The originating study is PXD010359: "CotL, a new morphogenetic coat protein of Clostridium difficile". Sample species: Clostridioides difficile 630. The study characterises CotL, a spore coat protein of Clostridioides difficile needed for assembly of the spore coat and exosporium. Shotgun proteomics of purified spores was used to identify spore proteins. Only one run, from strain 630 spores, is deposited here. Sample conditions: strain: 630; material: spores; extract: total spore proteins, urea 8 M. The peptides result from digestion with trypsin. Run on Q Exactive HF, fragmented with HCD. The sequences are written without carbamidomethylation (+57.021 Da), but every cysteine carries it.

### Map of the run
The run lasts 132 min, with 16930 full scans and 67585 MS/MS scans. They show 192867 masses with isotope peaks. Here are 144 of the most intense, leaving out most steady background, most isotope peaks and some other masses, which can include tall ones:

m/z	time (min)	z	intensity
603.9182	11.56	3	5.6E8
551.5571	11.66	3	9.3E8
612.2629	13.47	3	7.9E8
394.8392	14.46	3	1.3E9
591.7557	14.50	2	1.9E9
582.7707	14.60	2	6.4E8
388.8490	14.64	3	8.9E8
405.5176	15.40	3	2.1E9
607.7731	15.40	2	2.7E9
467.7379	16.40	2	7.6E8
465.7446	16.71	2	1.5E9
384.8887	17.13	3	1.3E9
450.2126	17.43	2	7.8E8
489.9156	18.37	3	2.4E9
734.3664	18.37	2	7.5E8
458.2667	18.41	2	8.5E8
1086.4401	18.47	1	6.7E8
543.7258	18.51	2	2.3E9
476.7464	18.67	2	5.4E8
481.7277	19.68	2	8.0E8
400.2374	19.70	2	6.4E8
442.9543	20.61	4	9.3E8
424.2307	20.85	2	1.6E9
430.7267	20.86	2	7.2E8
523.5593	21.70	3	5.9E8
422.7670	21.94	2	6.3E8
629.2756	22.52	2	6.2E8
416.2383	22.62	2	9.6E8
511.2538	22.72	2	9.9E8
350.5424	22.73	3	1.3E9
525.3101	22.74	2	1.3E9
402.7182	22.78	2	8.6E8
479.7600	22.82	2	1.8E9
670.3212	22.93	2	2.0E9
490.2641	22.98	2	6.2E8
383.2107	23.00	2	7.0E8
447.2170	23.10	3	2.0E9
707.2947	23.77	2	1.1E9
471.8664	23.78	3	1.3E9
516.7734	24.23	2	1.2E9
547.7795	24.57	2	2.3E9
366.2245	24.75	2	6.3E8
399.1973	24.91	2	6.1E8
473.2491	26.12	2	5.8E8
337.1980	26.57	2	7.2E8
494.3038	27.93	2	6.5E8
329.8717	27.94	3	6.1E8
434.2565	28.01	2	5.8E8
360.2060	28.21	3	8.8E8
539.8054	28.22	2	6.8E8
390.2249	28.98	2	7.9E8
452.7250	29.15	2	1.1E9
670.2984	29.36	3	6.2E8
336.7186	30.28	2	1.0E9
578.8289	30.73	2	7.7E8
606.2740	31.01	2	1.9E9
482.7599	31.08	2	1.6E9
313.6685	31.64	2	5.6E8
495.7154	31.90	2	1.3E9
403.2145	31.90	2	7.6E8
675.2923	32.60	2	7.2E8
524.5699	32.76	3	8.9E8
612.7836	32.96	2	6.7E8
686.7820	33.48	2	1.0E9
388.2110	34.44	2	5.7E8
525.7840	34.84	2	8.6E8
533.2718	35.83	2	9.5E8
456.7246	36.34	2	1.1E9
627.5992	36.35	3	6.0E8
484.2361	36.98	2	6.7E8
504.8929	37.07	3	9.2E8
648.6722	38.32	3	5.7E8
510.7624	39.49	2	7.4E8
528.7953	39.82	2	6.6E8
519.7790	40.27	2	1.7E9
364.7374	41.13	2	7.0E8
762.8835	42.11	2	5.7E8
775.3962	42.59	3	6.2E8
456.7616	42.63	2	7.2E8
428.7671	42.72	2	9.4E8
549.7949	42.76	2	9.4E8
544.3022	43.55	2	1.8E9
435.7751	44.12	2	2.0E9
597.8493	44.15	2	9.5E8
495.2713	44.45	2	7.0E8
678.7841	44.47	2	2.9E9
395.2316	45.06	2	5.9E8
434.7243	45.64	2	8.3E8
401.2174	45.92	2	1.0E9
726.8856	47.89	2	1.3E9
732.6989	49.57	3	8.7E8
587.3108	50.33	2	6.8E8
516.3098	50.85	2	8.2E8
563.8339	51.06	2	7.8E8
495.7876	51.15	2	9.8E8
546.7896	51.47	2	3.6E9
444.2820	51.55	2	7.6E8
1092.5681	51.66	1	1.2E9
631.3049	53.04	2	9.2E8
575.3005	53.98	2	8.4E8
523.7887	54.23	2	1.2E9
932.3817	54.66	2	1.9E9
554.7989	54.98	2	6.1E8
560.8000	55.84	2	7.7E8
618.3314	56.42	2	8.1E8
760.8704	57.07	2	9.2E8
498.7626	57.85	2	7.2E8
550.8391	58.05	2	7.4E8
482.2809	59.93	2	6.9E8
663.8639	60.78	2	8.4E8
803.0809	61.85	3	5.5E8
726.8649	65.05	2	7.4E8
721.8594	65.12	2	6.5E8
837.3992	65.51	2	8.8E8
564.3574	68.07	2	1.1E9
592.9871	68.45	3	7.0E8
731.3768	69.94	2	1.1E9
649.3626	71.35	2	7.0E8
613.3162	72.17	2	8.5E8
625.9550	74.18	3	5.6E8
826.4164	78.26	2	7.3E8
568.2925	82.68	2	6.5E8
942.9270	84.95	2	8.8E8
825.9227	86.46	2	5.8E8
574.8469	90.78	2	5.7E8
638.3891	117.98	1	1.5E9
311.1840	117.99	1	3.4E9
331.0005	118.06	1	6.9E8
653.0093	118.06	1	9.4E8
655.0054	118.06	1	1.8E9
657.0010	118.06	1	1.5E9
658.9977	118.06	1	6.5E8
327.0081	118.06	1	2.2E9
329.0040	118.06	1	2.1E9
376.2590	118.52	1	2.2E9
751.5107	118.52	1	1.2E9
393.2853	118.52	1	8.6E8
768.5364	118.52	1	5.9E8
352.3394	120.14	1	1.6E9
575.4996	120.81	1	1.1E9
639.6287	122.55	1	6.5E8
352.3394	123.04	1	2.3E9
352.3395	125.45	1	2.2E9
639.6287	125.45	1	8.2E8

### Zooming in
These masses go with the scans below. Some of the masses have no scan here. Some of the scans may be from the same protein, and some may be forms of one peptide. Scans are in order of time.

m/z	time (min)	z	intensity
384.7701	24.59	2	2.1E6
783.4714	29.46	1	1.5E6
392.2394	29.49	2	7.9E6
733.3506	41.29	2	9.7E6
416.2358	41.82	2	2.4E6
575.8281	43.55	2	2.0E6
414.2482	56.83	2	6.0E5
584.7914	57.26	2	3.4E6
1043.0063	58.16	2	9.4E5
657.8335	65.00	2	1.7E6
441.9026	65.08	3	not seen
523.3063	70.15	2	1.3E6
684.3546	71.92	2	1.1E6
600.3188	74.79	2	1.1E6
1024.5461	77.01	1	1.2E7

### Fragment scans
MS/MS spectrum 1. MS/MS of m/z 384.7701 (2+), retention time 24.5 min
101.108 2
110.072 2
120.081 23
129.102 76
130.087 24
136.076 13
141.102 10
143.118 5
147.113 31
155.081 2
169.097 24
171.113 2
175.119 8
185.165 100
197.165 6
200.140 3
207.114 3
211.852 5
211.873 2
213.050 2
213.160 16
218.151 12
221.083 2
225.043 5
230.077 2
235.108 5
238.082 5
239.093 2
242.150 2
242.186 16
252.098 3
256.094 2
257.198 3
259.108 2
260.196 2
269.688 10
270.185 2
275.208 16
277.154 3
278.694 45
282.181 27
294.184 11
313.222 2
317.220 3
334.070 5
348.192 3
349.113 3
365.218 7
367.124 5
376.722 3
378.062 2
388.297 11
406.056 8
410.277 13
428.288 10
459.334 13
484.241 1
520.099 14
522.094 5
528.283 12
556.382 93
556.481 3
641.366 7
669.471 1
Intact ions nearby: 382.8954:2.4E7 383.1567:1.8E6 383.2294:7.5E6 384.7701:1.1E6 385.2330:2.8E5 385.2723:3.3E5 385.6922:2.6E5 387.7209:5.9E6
Plausible peptides:
* VIPALKK 95%
Source protein: Membrane protein (CD630_07770, Q189X6)
Matched peaks: 185.17 -> a2; 556.38 -> y5; 129.10 -> y1-H2O; 278.69 -> y5^2; 147.11 -> y1; 282.18 -> internal IPA; 169.10 -> internal PA; 130.09 -> y1-NH3; 242.19 -> internal LK; 275.21 -> y2; 213.16 -> b2; 459.33 -> y4; 410.28 -> internal PALK; 388.30 -> y3; 141.10 -> internal PA-CO; 257.20 -> y2-H2O; 101.11 -> K immonium; 313.22 -> internal ALK; 270.19 -> y5-NH3^2; 669.47 -> y6

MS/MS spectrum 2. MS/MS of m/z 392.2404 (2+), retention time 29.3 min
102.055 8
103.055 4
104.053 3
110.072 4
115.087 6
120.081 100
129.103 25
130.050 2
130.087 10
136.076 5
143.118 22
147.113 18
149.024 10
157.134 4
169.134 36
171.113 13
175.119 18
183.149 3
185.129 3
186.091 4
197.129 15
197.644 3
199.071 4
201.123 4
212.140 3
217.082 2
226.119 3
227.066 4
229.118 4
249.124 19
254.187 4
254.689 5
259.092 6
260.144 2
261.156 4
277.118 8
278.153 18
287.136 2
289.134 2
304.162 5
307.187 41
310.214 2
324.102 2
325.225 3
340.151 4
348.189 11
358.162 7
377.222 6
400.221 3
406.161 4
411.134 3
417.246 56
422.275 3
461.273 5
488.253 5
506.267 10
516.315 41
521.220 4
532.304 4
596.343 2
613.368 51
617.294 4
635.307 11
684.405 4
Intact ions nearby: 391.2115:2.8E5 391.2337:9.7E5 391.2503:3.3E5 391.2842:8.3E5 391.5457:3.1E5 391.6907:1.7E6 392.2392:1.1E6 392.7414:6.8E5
Plausible peptides:
* VAPVIER 99%
Source protein: Membrane protein (CD630_07770, Q189X6)
Matched peaks: 417.25 -> y3; 613.37 -> y5; 307.19 -> y5^2; 516.32 -> y4; 143.12 -> a2; 175.12 -> y1; 171.11 -> b2; 102.06 -> E immonium; 304.16 -> y2; 684.41 -> y6; 400.22 -> y3-NH3; 287.14 -> y2-NH3; 310.21 -> internal PVI; 596.34 -> y5-NH3

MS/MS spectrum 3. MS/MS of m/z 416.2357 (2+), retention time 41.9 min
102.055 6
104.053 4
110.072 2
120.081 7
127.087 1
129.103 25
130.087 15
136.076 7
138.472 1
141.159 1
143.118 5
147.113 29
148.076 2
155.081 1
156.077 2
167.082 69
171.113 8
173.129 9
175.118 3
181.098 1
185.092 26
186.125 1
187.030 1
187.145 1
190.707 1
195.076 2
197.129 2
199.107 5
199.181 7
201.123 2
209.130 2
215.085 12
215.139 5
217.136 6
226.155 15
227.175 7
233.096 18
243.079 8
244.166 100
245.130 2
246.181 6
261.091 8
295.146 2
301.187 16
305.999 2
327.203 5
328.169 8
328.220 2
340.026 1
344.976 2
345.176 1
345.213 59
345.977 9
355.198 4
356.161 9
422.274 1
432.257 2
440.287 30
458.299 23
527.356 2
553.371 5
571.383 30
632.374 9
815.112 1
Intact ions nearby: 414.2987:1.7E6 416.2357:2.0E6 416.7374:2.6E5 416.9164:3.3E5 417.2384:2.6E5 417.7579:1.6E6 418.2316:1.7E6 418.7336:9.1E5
Plausible peptides:
* EMILTPK 95%
Source protein: tRNA threonylcarbamoyladenosine biosynthesis protein TsaE (CD630_01490, Q18CN6)
Matched peaks: 244.17 -> y2; 345.21 -> y3; 571.38 -> y5; 440.29 -> y4-H2O; 147.11 -> y1; 129.10 -> y1-H2O; 458.30 -> y4; 233.10 -> a2; 130.09 -> y1-NH3; 226.16 -> y2-H2O; 356.16 -> b3-H2O; 171.11 -> internal TP-CO; 243.08 -> b2-H2O; 261.09 -> b2; 199.18 -> internal IL-CO; 227.18 -> internal IL; 102.06 -> a1; 217.14 -> internal MI-CO; 199.11 -> internal TP; 553.37 -> y5-H2O; 215.14 -> internal LT; 327.20 -> y3-H2O; 104.05 -> M immonium; 245.13 -> internal MI; 197.13 -> internal LT-H2O; 181.10 -> internal TP-H2O; 187.15 -> internal LT-CO

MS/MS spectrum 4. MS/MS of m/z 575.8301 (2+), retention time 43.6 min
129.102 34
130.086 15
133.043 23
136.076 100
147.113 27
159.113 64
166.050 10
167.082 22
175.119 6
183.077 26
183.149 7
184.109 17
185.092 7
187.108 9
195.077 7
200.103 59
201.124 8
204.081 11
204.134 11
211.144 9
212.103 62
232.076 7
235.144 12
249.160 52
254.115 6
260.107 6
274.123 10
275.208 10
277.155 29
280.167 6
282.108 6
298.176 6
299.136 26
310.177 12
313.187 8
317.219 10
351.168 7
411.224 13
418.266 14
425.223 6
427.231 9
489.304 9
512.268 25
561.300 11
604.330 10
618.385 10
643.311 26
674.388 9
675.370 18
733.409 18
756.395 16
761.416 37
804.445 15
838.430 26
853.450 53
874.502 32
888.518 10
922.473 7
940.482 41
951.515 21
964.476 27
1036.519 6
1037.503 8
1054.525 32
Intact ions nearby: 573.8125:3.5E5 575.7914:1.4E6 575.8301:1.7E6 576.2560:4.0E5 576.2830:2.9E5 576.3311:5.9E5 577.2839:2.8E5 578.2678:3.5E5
Plausible peptides:
* YLISLGNDKK 40%
* YIISLGNDKK 40%
Leucine and isoleucine cannot be told apart here.
Source protein: Transcriptional regulator, HTH-type (CD630_21650, Q185V4), if the peptide is right
Matched peaks for the leading candidate: 136.08 -> Y immonium; 249.16 -> a2; 761.42 -> b7; 129.10 -> y1-H2O; 874.50 -> y8; 277.16 -> b2; 147.11 -> y1; 130.09 -> y1-NH3; 561.30 -> y5; 275.21 -> y2; 674.39 -> y6
Likely interfering peptide: AQLYADATLGK (2+, m/z 575.81): 200.10 -> b2; 204.13 -> y2; 313.19 -> b3; 317.22 -> y3; 418.27 -> y4; 489.30 -> y5; 604.33 -> y6; 675.37 -> y7; 838.43 -> y8; 951.52 -> y9

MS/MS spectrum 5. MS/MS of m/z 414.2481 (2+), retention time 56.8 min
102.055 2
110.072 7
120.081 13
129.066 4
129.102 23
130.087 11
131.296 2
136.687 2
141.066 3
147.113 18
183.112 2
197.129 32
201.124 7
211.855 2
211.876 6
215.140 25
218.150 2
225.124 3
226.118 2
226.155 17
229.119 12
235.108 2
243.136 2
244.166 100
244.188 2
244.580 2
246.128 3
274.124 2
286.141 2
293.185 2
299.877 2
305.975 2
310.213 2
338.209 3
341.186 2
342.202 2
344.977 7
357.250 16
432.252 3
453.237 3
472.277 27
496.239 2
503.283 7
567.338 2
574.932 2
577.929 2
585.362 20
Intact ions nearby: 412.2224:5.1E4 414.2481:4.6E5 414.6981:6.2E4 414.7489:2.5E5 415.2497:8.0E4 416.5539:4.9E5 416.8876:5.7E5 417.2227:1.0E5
Plausible peptides:
* ELIDIPK 85%
Source protein: Phosphate-specific transport system accessory protein PhoU (phoU, Q180A4)
Matched peaks: 244.17 -> y2; 472.28 -> y4; 215.14 -> a2; 129.10 -> y1-H2O; 585.36 -> y5; 147.11 -> y1; 226.16 -> y2-H2O; 357.25 -> y3; 229.12 -> internal ID; 130.09 -> y1-NH3; 201.12 -> internal ID-CO; 225.12 -> b2-H2O; 453.24 -> b4-H2O; 338.21 -> b3-H2O; 102.06 -> a1; 342.20 -> internal LID; 293.19 -> y5^2; 243.14 -> b2

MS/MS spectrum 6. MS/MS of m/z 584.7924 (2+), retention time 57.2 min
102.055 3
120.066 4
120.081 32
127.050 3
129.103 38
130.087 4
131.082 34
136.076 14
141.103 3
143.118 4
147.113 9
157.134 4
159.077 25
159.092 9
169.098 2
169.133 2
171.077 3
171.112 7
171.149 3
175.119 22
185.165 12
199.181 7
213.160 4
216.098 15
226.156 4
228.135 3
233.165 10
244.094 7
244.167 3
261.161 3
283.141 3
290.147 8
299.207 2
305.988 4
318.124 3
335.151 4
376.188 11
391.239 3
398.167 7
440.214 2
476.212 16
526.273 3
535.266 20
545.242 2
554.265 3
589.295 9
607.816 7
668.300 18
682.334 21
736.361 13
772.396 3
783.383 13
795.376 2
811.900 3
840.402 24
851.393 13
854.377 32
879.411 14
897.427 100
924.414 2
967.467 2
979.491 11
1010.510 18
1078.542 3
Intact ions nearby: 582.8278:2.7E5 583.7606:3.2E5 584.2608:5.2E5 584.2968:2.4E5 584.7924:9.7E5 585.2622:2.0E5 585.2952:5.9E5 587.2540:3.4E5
Plausible peptides:
* SALGGTFSLCR 99%
Source protein: Membrane protein (CD630_07770, Q189X6)
Matched peaks: 897.43 -> y8; 131.08 -> a2; 120.08 -> F immonium; 159.08 -> b2; 840.40 -> y7; 175.12 -> y1; 682.33 -> y5; 535.27 -> y4; 1010.51 -> y9; 216.10 -> internal GGT; 879.41 -> y8-H2O; 783.38 -> y6; 171.11 -> internal LG; 143.12 -> internal LG-CO; 335.15 -> y2; 318.12 -> y2-NH3; 244.17 -> a3; 228.14 -> internal LGG; 440.21 -> y8-H2O^2

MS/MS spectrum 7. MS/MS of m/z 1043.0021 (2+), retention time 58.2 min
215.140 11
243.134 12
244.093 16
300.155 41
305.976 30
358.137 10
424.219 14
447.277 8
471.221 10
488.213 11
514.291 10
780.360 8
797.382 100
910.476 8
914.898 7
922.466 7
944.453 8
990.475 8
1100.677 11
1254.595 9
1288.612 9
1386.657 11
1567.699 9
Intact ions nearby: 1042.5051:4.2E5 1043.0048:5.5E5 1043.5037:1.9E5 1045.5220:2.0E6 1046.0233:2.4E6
Plausible peptides:
* NENINIVVEDSHFNPQSK at M+1 70%
* NENIN[Deamidated]IVVEDSHFNPQSK 20%
Deamidation and a 13C precursor both add about 1 Da.
Source protein: Transcriptional regulator, HTH-type (CD630_21650, Q185V4)
Matched peaks for the leading candidate: 244.09 -> b2; 1386.66 -> y12; 471.22 -> b4; 358.14 -> b3; 944.45 -> y8

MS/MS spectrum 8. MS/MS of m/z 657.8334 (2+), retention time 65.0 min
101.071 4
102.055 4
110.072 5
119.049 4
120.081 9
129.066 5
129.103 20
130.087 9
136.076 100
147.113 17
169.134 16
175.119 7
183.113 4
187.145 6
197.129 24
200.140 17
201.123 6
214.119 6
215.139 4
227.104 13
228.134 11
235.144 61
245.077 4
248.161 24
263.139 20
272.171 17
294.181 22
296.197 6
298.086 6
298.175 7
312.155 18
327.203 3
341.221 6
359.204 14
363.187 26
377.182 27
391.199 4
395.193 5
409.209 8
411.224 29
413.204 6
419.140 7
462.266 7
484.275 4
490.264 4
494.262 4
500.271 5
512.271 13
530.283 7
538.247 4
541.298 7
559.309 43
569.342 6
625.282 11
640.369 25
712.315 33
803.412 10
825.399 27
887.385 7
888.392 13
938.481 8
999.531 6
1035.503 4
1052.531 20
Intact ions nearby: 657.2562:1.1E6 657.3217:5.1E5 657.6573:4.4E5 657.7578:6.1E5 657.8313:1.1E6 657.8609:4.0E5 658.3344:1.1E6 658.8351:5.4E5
Plausible peptides:
* YVNLISSEDFK 99%
Source protein: TPR repeat-containing protein (CD630_14380, Q18BV6)
Matched peaks: 136.08 -> Y immonium; 235.14 -> a2; 712.32 -> y6; 377.18 -> b3; 825.40 -> y7; 294.18 -> y2; 263.14 -> b2; 1052.53 -> y9; 129.10 -> y1-H2O; 147.11 -> y1; 200.14 -> internal NL-CO; 625.28 -> y5; 228.13 -> internal NL; 130.09 -> y1-NH3; 120.08 -> F immonium; 409.21 -> y3; 938.48 -> y8; 419.14 -> internal SSED; 341.22 -> internal NLI; 413.20 -> y7^2; 201.12 -> internal IS; 214.12 -> internal VN; 102.06 -> E immonium; 538.25 -> y4; 1035.50 -> y9-NH3; 490.26 -> b4; 245.08 -> internal ED; 391.20 -> y3-H2O; 183.11 -> internal IS-H2O; 327.20 -> internal VNL

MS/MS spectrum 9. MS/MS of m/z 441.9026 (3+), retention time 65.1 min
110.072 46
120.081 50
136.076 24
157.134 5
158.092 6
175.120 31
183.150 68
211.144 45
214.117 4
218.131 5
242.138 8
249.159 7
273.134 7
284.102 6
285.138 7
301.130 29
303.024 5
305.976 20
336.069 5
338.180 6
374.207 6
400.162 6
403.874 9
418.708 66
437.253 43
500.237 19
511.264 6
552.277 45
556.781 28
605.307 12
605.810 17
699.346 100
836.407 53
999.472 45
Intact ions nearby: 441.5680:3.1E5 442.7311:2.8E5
Plausible peptides:
* IPLYHFDVYR at M+1 99%
Source protein: tRNA threonylcarbamoyladenosine biosynthesis protein TsaE (CD630_01490, Q18CN6)
Matched peaks: 699.35 -> y5; 183.15 -> a2; 418.71 -> y6^2; 836.41 -> y6; 120.08 -> F immonium; 110.07 -> H immonium; 999.47 -> y7; 552.28 -> y4; 211.14 -> b2; 437.25 -> y3; 175.12 -> y1; 301.13 -> internal YH; 556.78 -> y8^2; 136.08 -> Y immonium; 500.24 -> y7^2; 605.81 -> y9^2 13C; 605.31 -> y9^2; 403.87 -> y9^3; 273.13 -> internal YH-CO; 400.16 -> internal HFD; 374.21 -> internal PLY; 511.26 -> internal PLYH; 158.09 -> y1-NH3; 338.18 -> y2

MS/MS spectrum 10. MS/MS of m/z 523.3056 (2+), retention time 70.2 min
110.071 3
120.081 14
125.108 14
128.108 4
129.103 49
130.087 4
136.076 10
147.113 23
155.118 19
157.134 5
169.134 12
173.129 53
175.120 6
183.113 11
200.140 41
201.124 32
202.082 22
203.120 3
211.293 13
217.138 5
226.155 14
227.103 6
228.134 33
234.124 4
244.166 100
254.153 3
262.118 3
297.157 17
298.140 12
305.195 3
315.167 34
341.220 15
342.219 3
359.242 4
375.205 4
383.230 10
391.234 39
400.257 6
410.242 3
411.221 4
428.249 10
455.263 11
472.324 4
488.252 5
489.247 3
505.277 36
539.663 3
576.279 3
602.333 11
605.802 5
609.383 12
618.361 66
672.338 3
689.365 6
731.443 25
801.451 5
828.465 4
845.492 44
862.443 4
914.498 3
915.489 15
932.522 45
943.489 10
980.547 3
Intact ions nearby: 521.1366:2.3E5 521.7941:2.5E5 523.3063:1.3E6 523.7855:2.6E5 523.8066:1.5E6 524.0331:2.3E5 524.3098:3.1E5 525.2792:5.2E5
Plausible peptides:
* LSNILNFPK 99%
Source protein: Transcriptional regulator, HTH-type (CD630_21650, Q185V4)
Matched peaks: 244.17 -> y2; 618.36 -> y5; 173.13 -> a2; 129.10 -> y1-H2O; 932.52 -> y8; 845.49 -> y7; 200.14 -> internal NI-CO; 391.23 -> y3; 505.28 -> y4; 315.17 -> b3; 228.13 -> internal NI; 201.12 -> b2; 731.44 -> y6; 147.11 -> y1; 202.08 -> internal SN; 297.16 -> b3-H2O; 915.49 -> y8-NH3; 341.22 -> internal NIL; 120.08 -> F immonium; 226.16 -> y2-H2O; 298.14 -> b3-NH3; 183.11 -> b2-H2O; 455.26 -> internal NILN; 428.25 -> b4; 400.26 -> a4; 488.25 -> y4-NH3; 130.09 -> y1-NH3; 375.21 -> internal LNF; 828.47 -> y7-NH3; 411.22 -> b4-NH3; 234.12 -> internal NF-CO; 262.12 -> internal NF; 410.24 -> b4-H2O

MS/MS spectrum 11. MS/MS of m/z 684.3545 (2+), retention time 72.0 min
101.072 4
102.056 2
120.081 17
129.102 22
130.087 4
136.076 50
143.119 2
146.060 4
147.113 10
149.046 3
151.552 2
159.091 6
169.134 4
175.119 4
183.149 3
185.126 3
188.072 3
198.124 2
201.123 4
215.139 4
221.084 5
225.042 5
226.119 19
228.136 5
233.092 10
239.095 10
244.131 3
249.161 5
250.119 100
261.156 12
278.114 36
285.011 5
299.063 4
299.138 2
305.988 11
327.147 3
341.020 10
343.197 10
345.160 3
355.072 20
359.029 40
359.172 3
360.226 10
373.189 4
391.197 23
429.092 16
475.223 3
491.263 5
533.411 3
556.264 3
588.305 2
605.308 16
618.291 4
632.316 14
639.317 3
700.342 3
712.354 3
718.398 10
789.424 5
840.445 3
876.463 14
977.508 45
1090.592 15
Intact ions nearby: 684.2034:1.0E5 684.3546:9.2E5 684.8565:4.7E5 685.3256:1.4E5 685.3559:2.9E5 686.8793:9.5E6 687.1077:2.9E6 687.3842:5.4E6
Plausible peptides:
* NYITSAINMVNK 99%
Source protein: TPR repeat-containing protein (CD630_14380, Q18BV6)
Matched peaks: 250.12 -> a2; 136.08 -> Y immonium; 977.51 -> y9; 278.11 -> b2; 391.20 -> b3; 129.10 -> y1-H2O; 605.31 -> y5; 1090.59 -> y10; 876.46 -> y8; 261.16 -> y2; 718.40 -> y6; 343.20 -> y3-NH3; 360.23 -> y3; 147.11 -> y1; 228.14 -> internal IN; 491.26 -> y4; 789.42 -> y7; 215.14 -> internal IT; 130.09 -> y1-NH3; 373.19 -> b3-H2O; 244.13 -> y2-NH3; 359.17 -> internal INM; 345.16 -> internal NMV; 475.22 -> b4-NH3

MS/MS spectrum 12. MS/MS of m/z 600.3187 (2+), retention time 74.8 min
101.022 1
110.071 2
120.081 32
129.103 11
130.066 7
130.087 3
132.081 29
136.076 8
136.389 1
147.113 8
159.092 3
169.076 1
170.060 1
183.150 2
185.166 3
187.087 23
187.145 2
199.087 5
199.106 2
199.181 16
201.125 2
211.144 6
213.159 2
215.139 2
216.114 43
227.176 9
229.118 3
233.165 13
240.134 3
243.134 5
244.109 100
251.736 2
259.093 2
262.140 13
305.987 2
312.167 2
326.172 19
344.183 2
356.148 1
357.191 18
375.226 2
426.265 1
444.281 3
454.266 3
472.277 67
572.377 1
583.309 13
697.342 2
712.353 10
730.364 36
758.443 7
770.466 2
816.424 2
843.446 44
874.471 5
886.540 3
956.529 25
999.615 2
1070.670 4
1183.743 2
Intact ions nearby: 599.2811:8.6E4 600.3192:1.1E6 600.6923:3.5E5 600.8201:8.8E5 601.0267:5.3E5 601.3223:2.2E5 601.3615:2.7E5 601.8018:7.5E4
Plausible peptides:
* GWLIEEPLDK 99%
Source protein: Transcriptional regulator, HTH-type (CD630_21650, Q185V4)
Matched peaks: 244.11 -> b2; 472.28 -> y4; 843.45 -> y7; 216.11 -> a2; 730.36 -> y6; 956.53 -> y8; 326.17 -> internal PLD; 357.19 -> b3; 199.18 -> internal LI-CO; 583.31 -> y5-H2O; 262.14 -> y2; 129.10 -> y1-H2O; 712.35 -> y6-H2O; 227.18 -> internal LI; 147.11 -> y1; 211.14 -> internal PL; 243.13 -> internal IE; 130.09 -> y1-NH3; 454.27 -> y4-H2O; 229.12 -> internal LD; 159.09 -> W immonium; 259.09 -> internal EE; 215.14 -> internal IE-CO; 375.23 -> y3; 183.15 -> internal PL-CO; 201.13 -> internal LD-CO; 356.15 -> internal EEP

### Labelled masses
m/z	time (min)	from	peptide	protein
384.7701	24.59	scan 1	VIPALKK	Membrane protein (Q189X6)
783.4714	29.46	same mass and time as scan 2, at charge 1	VAPVIER	Membrane protein (Q189X6)
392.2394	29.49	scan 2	VAPVIER	Membrane protein (Q189X6)
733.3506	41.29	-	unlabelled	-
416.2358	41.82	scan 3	EMILTPK	tRNA threonylcarbamoyladenosine biosynthesis protein TsaE (Q18CN6)
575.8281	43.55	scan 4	YLISLGNDKK (only a guess)	Transcriptional regulator, HTH-type (Q185V4), if the peptide is right
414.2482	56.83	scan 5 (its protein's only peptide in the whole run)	ELIDIPK	phoU (rests on one peptide)
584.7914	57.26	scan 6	SALGGTFSLCR	Membrane protein (Q189X6)
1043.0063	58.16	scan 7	NENINIVVEDSHFNPQSK at M+1 (uncertain)	Transcriptional regulator, HTH-type (Q185V4)
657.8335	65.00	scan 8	YVNLISSEDFK	TPR repeat-containing protein (Q18BV6)
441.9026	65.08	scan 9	IPLYHFDVYR at M+1	tRNA threonylcarbamoyladenosine biosynthesis protein TsaE (Q18CN6)
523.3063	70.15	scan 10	LSNILNFPK	Transcriptional regulator, HTH-type (Q185V4)
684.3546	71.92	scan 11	NYITSAINMVNK	TPR repeat-containing protein (Q18BV6)
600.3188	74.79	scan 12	GWLIEEPLDK	Transcriptional regulator, HTH-type (Q185V4)
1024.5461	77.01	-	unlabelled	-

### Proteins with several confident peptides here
- Scans 1, 2 and 6: 3 peptides of Membrane protein (CD630_07770, Q189X6). These scans cover residues 59-65, 134-144 and 261-267 of its 280 residues.
- Scans 3 and 9: 2 peptides of tRNA threonylcarbamoyladenosine biosynthesis protein TsaE (CD630_01490, Q18CN6). These scans cover residues 71-80 and 131-137 of its 150 residues.
- Scans 7, 10 and 12: 3 peptides of Transcriptional regulator, HTH-type (CD630_21650, Q185V4). These scans cover residues 54-62, 68-85 and 296-305 of its 376 residues. Scan 4 may belong here too.
- Scans 8 and 11: 2 peptides of TPR repeat-containing protein (CD630_14380, Q18BV6). These scans cover residues 85-96 and 143-153 of its 452 residues.